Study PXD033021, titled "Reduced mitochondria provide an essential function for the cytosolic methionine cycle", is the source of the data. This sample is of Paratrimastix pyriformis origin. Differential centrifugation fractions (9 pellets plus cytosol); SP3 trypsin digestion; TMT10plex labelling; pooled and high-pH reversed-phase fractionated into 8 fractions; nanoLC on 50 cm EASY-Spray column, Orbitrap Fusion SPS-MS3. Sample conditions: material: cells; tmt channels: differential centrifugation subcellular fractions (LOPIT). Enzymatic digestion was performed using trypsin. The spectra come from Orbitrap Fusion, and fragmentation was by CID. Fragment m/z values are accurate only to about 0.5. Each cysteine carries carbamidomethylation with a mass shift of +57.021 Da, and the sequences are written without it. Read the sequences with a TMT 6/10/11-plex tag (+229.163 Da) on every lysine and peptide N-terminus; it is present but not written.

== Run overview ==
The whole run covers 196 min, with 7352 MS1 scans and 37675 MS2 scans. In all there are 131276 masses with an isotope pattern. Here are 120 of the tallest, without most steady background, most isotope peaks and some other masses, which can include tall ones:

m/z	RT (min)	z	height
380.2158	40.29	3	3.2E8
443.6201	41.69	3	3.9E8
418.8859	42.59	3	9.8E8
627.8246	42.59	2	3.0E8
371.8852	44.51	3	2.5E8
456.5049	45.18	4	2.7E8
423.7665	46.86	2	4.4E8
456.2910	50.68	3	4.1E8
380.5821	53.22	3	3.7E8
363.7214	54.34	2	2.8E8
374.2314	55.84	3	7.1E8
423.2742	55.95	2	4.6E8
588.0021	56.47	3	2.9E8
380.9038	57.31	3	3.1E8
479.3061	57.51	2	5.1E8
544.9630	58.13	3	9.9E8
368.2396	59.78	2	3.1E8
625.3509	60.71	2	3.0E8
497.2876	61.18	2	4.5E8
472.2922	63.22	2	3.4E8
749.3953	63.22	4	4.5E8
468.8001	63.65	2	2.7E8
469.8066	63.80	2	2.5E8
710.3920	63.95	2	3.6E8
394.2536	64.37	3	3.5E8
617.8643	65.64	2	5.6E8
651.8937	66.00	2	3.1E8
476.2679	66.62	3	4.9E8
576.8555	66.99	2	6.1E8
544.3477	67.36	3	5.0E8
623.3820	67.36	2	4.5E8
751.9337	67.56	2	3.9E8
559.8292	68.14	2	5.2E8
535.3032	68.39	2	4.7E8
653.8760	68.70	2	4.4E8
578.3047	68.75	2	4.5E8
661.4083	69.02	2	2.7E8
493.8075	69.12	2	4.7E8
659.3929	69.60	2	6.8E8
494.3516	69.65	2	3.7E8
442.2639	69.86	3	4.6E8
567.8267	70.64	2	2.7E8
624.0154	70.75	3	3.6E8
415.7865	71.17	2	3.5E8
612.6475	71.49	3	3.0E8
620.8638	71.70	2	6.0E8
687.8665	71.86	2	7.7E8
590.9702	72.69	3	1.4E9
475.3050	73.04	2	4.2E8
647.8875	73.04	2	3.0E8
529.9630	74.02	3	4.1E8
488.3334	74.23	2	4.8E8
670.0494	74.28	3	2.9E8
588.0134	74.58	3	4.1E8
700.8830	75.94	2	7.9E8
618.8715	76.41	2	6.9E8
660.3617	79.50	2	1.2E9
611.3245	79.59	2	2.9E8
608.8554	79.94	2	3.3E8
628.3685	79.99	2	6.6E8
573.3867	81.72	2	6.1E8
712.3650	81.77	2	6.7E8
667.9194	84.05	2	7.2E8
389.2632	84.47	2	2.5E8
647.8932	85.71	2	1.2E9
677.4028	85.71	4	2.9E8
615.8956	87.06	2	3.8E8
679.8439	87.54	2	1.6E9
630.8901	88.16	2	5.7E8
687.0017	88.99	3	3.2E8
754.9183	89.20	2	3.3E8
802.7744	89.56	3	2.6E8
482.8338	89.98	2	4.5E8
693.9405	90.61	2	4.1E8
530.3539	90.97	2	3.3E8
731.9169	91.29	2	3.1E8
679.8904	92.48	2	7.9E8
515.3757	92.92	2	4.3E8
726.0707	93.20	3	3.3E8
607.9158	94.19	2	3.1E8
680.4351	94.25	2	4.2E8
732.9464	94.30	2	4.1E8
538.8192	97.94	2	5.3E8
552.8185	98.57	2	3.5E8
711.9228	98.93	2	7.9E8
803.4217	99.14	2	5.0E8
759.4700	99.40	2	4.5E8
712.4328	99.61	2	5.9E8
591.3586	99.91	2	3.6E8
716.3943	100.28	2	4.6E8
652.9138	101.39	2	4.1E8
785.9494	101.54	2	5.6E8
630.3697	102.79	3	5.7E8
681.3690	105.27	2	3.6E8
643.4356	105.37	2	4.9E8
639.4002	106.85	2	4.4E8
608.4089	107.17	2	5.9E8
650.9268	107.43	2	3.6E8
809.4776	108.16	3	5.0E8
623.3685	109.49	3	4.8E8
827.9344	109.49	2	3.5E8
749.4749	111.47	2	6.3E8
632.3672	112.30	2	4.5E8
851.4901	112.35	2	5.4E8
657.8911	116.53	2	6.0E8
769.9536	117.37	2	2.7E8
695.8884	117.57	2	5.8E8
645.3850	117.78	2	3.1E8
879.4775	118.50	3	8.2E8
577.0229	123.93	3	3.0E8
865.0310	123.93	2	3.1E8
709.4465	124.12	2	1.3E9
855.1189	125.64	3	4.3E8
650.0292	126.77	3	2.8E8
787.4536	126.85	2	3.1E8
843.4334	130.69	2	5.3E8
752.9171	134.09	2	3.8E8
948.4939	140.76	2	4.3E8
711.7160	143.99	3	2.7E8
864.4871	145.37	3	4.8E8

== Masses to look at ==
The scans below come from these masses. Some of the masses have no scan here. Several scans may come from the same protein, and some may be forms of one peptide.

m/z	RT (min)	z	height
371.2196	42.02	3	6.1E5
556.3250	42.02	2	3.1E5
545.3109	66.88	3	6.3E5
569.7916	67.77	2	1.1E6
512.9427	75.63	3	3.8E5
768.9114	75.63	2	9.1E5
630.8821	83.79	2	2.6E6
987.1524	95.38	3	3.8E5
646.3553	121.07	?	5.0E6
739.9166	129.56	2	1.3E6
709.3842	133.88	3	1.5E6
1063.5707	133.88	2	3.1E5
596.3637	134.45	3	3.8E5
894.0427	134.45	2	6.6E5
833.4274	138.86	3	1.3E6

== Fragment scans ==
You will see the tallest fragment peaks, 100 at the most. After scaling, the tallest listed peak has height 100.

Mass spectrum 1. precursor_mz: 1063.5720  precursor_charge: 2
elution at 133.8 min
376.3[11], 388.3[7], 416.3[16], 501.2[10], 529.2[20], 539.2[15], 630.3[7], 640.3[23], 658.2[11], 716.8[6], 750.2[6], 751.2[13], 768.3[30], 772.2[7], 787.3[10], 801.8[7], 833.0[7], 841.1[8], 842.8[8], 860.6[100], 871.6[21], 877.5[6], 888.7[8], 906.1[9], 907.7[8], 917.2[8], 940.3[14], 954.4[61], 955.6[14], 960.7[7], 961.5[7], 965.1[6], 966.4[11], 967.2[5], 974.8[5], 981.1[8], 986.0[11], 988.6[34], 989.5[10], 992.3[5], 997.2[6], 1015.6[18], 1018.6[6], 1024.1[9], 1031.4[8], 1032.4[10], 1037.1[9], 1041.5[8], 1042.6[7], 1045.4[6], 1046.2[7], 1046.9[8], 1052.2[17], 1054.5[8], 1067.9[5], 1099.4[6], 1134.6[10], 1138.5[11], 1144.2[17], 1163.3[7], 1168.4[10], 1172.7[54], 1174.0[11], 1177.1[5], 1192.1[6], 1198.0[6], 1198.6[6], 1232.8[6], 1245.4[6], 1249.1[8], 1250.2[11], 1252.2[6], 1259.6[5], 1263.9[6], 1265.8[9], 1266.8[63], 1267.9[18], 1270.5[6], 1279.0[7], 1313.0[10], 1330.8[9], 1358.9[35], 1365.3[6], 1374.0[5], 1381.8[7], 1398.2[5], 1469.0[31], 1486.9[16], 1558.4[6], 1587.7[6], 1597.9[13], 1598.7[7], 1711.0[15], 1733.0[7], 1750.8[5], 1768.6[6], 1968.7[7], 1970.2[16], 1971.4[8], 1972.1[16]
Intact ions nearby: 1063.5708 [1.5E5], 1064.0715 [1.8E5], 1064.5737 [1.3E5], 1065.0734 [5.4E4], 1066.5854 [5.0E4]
Identified fragments: y1 (376.3); a1 (388.3); b1 (416.3); b2 (529.2); y2 (539.2); a3 (630.3); y3 or b3-H2O (640.3); b3 (658.2); y4 (768.3); b5 (860.6); y5 (954.4); y5 iso1 (955.6); b6 (988.6); b6 iso1 (989.5); b7-H2O (1041.5); prec-H2O^2+ (1054.5); y7 (1138.5); b8 (1172.7); y8 (1266.8); y8 iso1 (1267.9); a9 (1330.8); b9 (1358.9); y9 (1381.8); y10 (1469.0); b10 (1486.9); b11 (1587.7); y11 (1597.9); y12 (1711.0); b12-H2O (1733.0); b12 (1750.8)
Putative peptide: WLESDQALWQTYK (0.99)

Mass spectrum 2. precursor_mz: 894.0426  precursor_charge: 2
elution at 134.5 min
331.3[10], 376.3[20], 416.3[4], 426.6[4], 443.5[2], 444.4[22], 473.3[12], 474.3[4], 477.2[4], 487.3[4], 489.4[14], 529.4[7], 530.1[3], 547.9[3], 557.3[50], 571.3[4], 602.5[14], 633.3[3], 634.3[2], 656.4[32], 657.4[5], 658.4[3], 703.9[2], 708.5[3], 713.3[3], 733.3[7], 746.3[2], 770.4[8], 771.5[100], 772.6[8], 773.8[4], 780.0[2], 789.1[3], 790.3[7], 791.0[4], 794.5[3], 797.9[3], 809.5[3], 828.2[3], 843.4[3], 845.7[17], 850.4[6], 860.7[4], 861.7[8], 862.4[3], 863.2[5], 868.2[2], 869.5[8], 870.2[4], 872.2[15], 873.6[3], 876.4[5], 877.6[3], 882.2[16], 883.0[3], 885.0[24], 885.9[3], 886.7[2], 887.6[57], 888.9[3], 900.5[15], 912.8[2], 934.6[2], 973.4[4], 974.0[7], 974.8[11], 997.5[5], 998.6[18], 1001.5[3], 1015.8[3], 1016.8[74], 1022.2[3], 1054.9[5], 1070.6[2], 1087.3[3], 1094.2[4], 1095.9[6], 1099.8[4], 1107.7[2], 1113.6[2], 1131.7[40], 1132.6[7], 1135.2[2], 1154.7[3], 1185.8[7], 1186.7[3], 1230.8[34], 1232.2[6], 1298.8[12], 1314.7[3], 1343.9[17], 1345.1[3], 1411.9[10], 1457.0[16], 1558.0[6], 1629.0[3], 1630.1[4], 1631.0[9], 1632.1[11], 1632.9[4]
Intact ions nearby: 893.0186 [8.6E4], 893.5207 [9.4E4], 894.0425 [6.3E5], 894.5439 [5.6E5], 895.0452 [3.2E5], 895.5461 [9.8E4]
Identified fragments: b1 (331.3); y1 (376.3); a2 (416.3); b2 (444.4); y2 (489.4); a3 (529.4); b3 (557.3); y3 (602.5); b4 (656.4); b4 iso1 (657.4); b5 (771.5); prec-H2O^2+ (885.0); y6 (887.6); b6 (900.5); y7-H2O (998.6); y7 (1016.8); y8-H2O (1113.6); y8 (1131.7); y8 iso1 (1132.6); b9 (1185.8); b9 iso1 (1186.7); y9 (1230.8); b10 (1298.8); y10 (1343.9); y10 iso1 (1345.1); b11 (1411.9); y11 (1457.0)
Putative peptide: TLLVDEPGMLLK (0.99)

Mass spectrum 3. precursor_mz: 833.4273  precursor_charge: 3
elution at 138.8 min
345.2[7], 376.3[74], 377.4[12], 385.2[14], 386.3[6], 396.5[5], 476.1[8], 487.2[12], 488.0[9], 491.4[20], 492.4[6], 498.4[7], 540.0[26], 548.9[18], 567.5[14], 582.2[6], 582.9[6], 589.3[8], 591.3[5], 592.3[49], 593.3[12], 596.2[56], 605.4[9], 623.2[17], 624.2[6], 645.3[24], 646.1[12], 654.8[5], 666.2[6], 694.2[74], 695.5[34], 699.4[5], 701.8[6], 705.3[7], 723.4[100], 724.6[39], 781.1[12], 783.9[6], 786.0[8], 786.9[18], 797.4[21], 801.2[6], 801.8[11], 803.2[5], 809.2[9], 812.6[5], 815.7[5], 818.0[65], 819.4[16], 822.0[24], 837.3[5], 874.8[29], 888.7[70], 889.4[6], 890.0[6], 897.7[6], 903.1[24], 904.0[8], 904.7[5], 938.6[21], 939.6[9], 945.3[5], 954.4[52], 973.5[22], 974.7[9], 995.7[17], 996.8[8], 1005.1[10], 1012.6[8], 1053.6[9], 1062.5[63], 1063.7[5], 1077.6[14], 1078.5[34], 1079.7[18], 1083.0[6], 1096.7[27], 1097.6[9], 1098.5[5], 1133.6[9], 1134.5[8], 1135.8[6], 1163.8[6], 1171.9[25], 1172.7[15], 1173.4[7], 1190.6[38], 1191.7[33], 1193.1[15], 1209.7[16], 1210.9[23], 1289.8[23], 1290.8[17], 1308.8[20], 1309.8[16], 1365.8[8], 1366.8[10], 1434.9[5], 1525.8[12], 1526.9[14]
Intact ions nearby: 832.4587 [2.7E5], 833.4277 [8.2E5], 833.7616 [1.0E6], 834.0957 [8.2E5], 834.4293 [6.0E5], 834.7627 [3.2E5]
Identified fragments: b1 (345.2); y1 (376.3); y1 iso1 (377.4); b2 (476.1); y2 (491.4); y2 iso1 (492.4); y7^2+ (567.5); y3 (592.3); y3 iso1 (593.3); y8^2+ or b9-H2O^2+ (596.2); b9^2+ or b3-H2O (605.4); b3 (623.2); b3 iso1 (624.2); y9^2+ (645.3); b4 (694.2); y4 (723.4); y4 iso1 (724.6); y12^2+ (781.1); y5-NH3 (819.4); b14^2+ (888.7); y14^2+ (903.1); y15^2+ or b6 (938.6); b15^2+ (954.4); y6 (973.5); y6 iso1 (974.7); b16-H2O^2+ or b7 (995.7); b17^2+ (1062.5); y17^2+ (1077.6); b8-H2O (1078.5); b8 (1096.7); b8 iso1 (1097.6); y7 (1133.6); y7 iso1 (1134.5); y8 (1190.6); y8 iso1 (1191.7); b9 (1209.7); y9 (1289.8); y9 iso1 (1290.8); b10 (1308.8); b10 iso1 (1309.8); b11 (1365.8); b12 (1525.8); b12 iso1 (1526.9)
Putative peptide: DMFAPFGTIVGCHLMTDK (0.99)

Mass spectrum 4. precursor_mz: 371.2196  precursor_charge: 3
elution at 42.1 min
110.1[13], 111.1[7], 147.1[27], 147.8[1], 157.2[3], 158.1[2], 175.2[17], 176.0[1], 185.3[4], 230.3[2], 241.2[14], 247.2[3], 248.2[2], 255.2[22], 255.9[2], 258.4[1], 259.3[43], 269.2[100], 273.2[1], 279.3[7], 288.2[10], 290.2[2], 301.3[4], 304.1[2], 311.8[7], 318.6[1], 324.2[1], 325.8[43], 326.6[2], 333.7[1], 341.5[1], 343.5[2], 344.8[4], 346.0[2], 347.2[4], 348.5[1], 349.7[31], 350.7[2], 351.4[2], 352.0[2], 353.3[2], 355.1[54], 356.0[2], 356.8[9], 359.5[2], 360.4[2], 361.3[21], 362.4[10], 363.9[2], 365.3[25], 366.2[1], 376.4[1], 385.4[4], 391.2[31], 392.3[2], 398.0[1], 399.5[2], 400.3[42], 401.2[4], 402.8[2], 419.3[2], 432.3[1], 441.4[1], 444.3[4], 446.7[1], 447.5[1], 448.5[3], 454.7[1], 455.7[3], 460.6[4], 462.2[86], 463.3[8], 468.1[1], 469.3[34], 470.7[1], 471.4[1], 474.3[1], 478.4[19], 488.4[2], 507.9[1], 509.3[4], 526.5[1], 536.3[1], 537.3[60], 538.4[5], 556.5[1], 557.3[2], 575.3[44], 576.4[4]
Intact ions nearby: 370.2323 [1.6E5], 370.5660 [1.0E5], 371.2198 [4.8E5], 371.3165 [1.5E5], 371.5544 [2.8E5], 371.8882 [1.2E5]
Identified fragments: H immonium (110.1); y1 (175.2); b3^2+ (269.2); y5^2+ (288.2); b1 (301.3); b4^2+ (325.8); y6^2+ (356.8); b5^2+ (361.3); prec-H2O^3+ (365.3); y3 (391.2); y3 iso1 (392.3); b2 (400.3); b2 iso1 (401.2); y4 (462.2); y4 iso1 (463.3); b7^2+ (469.3); a3 (509.3); b3 (537.3); b3 iso1 (538.4); y5 (575.3); y5 iso1 (576.4)
Putative peptide: AVHLATDR (0.99)

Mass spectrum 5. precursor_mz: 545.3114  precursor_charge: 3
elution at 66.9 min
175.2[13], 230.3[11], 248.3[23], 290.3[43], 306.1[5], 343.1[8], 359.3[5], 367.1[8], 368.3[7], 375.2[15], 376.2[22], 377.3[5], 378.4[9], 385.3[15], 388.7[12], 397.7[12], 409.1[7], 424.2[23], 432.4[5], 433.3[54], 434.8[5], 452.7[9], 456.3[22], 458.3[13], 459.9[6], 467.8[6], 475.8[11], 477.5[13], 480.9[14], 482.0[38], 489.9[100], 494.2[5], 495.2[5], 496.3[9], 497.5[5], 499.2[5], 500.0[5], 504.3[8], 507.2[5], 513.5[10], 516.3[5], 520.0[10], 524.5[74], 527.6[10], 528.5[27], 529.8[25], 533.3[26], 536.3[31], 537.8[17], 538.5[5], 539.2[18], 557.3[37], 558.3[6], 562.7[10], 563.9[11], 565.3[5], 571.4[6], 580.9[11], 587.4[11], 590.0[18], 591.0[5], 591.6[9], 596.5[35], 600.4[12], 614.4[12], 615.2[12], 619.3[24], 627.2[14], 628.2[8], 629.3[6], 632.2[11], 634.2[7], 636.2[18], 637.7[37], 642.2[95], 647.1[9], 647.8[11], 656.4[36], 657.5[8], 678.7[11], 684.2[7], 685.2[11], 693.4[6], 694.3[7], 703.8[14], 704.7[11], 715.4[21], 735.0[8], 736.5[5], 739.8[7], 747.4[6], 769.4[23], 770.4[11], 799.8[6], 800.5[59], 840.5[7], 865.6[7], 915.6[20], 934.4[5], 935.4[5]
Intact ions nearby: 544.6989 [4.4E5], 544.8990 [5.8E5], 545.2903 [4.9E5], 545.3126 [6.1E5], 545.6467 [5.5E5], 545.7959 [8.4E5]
Identified fragments: y1 (175.2); b3^2+ (290.3); y3 (359.3); b1 (367.1); y7^2+ (385.3); b5^2+ (397.7); b6^2+ (433.3); y4 (456.3); b7^2+ (489.9); y10^2+ (528.5); y5 (557.3); y5 iso1 (558.3); b9^2+ (590.0); y6 (656.4); y6 iso1 (657.5); b4 (693.4); y7 (769.4); y7 iso1 (770.4); y8 (840.5)
Putative peptide: HPDNTALVTPAIR (0.99)

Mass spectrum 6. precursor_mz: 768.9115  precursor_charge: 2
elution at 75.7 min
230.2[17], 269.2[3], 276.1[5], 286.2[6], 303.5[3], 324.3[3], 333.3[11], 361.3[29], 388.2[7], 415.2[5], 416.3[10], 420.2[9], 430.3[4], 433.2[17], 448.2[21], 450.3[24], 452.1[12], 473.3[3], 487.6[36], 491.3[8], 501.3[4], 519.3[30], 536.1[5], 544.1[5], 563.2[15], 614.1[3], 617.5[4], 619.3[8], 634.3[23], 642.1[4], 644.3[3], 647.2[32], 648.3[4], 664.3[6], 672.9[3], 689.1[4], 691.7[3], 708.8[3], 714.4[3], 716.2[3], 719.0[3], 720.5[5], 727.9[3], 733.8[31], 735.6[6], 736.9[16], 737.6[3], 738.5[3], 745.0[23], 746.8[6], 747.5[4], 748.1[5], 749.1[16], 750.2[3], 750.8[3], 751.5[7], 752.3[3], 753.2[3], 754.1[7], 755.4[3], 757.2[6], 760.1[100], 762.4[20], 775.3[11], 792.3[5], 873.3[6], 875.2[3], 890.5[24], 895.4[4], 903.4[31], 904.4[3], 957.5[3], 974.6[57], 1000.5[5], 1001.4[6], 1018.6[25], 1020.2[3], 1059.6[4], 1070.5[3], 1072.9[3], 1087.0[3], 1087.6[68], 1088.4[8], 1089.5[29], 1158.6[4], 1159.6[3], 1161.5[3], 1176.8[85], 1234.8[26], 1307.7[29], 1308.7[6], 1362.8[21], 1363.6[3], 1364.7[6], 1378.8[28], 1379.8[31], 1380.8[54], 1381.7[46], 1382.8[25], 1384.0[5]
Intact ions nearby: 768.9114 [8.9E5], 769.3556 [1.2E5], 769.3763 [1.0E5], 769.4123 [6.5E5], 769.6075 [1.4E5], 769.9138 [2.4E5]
Identified fragments: y2-NH3 (286.2); a1 (333.3); b1 (361.3); a2 (420.2); b2-H2O (430.3); y3-NH3 (433.2); b2 (448.2); y3 (450.3); a3 (491.3); b3-H2O (501.3); b3 (519.3); y4 (563.2); y5-NH3 (617.5); a4 (619.3); y5 (634.3); b4 (647.2); b4 iso1 (648.3); prec-H2O^2+ (760.1); y6 (762.4); y7 (890.5); b6 (903.4); b6 iso1 (904.4); b7-NH3 (957.5); b7 (974.6); y8 (1018.6); a8 (1059.6); b8-NH3 (1070.5); b8 (1087.6); b8 iso1 (1088.4); y9 (1089.5); y10-H2O (1158.6); y10 (1176.8); b9 (1234.8); b10 (1362.8)
Putative peptide: MSAQQQAIFQR (0.99)

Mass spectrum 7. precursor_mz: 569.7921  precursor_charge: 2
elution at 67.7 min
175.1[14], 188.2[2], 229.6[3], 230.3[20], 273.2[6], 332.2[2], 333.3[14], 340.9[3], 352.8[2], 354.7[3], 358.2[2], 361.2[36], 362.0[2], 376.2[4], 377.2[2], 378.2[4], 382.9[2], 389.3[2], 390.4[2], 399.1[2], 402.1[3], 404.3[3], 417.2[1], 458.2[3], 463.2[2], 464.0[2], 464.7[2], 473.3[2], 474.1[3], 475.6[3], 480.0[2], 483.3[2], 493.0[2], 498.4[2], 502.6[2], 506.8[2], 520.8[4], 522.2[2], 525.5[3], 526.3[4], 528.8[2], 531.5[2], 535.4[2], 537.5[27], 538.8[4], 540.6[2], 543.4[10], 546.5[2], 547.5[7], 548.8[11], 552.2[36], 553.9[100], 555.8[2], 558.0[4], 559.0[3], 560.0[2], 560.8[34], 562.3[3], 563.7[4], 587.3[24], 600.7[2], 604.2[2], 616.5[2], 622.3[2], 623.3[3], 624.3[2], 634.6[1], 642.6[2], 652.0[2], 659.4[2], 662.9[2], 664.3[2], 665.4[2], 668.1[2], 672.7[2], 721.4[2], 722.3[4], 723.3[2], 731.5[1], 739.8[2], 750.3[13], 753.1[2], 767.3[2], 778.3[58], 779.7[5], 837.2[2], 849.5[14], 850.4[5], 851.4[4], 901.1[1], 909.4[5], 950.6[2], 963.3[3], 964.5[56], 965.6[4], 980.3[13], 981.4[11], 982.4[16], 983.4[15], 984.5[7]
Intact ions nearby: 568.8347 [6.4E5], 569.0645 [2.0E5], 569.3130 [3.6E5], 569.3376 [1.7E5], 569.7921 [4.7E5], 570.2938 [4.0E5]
Identified fragments: y1 (175.1); y2-NH3 (273.2); a1 (333.3); b1 (361.2); y3 (389.3); b2 (458.2); y4 (552.2); prec-H2O^2+ (560.8); b3 (587.3); y5-NH3 (664.3); b4 (750.3); y6 (778.3); b5 (849.5); b5 iso1 (850.4); b6 (964.5); b6 iso1 (965.6)
Putative peptide: MPEYVDR (0.99)

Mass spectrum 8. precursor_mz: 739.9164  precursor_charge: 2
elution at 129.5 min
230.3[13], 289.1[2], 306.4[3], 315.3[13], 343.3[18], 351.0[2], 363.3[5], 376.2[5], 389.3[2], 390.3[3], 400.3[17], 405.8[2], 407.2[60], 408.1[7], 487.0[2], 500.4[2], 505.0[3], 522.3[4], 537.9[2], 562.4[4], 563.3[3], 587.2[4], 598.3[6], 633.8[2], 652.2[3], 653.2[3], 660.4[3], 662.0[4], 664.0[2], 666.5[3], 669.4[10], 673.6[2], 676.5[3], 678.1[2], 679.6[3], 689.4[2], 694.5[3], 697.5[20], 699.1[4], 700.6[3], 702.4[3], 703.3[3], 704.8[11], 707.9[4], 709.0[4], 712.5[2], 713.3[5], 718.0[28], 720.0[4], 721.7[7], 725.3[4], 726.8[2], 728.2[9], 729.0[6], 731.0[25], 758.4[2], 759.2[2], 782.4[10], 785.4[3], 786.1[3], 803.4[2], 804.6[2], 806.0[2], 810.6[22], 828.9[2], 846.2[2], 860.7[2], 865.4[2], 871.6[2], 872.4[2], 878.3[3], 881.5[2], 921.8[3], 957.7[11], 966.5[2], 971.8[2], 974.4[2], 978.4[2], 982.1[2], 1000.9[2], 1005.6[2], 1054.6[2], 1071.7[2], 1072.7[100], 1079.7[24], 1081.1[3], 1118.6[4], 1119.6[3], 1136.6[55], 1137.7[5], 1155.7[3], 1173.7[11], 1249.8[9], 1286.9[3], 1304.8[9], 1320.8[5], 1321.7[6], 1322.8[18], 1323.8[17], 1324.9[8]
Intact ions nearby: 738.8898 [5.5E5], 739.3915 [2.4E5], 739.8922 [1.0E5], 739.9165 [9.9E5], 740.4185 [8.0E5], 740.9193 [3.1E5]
Identified fragments: a1 (315.3); b1 (343.3); y3-H2O (389.3); y3-NH3 (390.3); b2 (400.3); y3 (407.2); y3 iso1 (408.1); y4 (522.3); b4 (598.3); y5 (669.4); b5 (697.5); prec-H2O^2+ (731.0); y6 (782.4); b6 (810.6); y7 (881.5); b7 (957.7); b8-H2O (1054.6); b8 (1072.7); y9 (1079.7); y10-H2O (1118.6); y10 (1136.6); y10 iso1 (1137.7); b9-H2O (1155.7); b9 (1173.7); b10 (1304.8)
Putative peptide: LGPTVLFDTMR (0.99)

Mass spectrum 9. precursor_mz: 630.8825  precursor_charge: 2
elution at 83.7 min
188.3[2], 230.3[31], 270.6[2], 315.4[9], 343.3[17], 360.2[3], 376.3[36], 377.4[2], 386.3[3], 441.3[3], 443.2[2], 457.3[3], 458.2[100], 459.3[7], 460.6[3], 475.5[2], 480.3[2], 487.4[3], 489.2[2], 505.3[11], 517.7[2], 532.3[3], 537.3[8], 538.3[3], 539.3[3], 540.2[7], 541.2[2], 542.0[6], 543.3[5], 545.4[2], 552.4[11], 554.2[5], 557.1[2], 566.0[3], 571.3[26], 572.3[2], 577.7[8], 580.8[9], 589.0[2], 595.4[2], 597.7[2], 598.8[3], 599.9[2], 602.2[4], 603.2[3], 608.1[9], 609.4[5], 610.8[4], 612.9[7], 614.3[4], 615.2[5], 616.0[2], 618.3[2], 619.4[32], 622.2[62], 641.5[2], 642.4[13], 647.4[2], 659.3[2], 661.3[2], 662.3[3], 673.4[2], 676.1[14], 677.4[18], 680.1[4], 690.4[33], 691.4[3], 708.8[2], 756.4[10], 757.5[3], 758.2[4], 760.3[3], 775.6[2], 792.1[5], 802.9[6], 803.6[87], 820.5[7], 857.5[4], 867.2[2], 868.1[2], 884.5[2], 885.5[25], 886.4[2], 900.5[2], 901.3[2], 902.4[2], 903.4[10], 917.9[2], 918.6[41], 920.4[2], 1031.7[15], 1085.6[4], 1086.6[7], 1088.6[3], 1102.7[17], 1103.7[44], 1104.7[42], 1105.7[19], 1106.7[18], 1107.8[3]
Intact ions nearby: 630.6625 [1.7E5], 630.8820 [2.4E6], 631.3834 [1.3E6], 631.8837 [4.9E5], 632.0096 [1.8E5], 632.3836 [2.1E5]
Identified fragments: a1 (315.4); b1 (343.3); y1 (376.3); y1 iso1 (377.4); b2 (458.2); b2 iso1 (459.3); y2-H2O (487.4); y2 (505.3); b3 (571.3); b3 iso1 (572.3); y3 (619.4); prec-H2O^2+ (622.2); b4 (642.4); y4 (690.4); y4 iso1 (691.4); b5 (756.4); b5 iso1 (757.5); y5 (803.6); a6 (857.5); b6 (885.5); b6 iso1 (886.4); y6 (918.6)
Putative peptide: LDLANEK (0.99)

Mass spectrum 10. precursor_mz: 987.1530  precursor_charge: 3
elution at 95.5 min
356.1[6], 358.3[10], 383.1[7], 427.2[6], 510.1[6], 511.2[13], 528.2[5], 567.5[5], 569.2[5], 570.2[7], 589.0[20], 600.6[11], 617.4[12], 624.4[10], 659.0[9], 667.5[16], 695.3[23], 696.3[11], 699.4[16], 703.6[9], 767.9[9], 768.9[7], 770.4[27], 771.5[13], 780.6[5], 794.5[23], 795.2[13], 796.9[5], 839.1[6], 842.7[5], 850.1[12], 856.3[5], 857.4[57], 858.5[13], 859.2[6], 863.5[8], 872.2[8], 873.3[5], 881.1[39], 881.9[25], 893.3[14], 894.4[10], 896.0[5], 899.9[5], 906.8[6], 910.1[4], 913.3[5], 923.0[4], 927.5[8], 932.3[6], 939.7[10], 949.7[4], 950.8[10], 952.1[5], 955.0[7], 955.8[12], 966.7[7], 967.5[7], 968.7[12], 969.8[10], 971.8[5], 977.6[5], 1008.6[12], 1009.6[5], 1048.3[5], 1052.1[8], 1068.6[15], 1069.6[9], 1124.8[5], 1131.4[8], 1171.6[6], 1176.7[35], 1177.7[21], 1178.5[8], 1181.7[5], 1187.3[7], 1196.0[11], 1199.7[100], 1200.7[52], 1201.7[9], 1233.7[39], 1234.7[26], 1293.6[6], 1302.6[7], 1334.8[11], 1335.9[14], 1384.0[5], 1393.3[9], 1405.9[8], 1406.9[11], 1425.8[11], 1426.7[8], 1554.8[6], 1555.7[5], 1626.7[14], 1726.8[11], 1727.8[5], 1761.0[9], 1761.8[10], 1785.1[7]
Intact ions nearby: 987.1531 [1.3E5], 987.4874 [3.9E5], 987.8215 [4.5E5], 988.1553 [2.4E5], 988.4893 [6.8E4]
Identified fragments: b1 (358.3); y3 (383.1); a2 (427.2); y4 (511.2); b3 (570.2); y11^2+ (589.0); y12^2+ (617.4); y5 (624.4); y13-H2O^2+ (659.0); y6 (695.3); y6 iso1 (696.3); b4 (699.4); y14^2+ (703.6); y15^2+ (767.9); b5 (770.4); b5 iso1 (771.5); y7 (794.5); b6 (857.4); b6 iso1 (858.5); y17^2+ (881.1); b17-H2O^2+ (967.5); y9 (1008.6); y9 iso1 (1009.6); y20^2+ (1052.1); b8 (1068.6); b8 iso1 (1069.6); y22^2+ (1131.4); a9 (1171.6); y11 (1176.7); y11 iso1 (1177.7); y23^2+ (1196.0); b9 (1199.7); b9 iso1 (1200.7); y12 (1233.7); y12 iso1 (1234.7); y13 (1334.8); b25^2+ (1393.3); y14 (1405.9); b11 (1425.8); b11 iso1 (1426.7); b12 (1554.8); b12 iso1 (1555.7); b14 (1726.8); b14 iso1 (1727.8); y17 (1761.0); y17 iso1 (1761.8)
Putative peptide: QPDEASPNMPEEATGPADVVALQAHR (0.99)

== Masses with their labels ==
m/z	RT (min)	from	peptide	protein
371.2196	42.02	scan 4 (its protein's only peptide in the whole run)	AVHLATDR	non-specific serine/threonine protein kinase (A0ABQ8U487) (rests on one peptide)
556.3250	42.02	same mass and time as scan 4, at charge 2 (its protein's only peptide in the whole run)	AVHLATDR	non-specific serine/threonine protein kinase (A0ABQ8U487) (rests on one peptide)
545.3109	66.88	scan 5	HPDNTALVTPAIR	Importin subunit alpha-1a (A0ABQ8UVE2)
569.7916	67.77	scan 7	MPEYVDR	Importin subunit alpha-1a (A0ABQ8UVE2)
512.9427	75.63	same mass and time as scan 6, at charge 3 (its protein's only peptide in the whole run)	MSAQQQAIFQR	Farnesyl pyrophosphate synthase (A0ABQ8URN1) (rests on one peptide)
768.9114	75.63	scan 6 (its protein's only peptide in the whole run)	MSAQQQAIFQR	Farnesyl pyrophosphate synthase (A0ABQ8URN1) (rests on one peptide)
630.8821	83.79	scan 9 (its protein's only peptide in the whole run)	LDLANEK	IQ calmodulin-binding motif protein (A0ABQ8U7X8) (rests on one peptide)
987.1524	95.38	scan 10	QPDEASPNMPEEATGPADVVALQAHR	Importin subunit alpha-1a (A0ABQ8UVE2)
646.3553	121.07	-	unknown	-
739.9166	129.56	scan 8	LGPTVLFDTMR	Importin subunit alpha-1a (A0ABQ8UVE2)
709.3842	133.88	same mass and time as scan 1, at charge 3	WLESDQALWQTYK	Importin subunit alpha-1a (A0ABQ8UVE2)
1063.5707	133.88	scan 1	WLESDQALWQTYK	Importin subunit alpha-1a (A0ABQ8UVE2)
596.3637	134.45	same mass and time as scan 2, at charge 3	TLLVDEPGMLLK	Importin subunit alpha-1a (A0ABQ8UVE2)
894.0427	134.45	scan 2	TLLVDEPGMLLK	Importin subunit alpha-1a (A0ABQ8UVE2)
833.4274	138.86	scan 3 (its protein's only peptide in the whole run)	DMFAPFGTIVGCHLMTDK	CRE-EXC-7 protein (A0ABQ8UJL3) (rests on one peptide)

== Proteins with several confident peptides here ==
- Scans 1, 2, 5, 7, 8 and 10: 6 peptides of Importin subunit alpha-1a (PAPYR_1830, A0ABQ8UVE2). These scans cover residues 705-730, 782-792, 855-867, 1069-1075, 1297-1309 and 1365-1376 of its 1525 residues.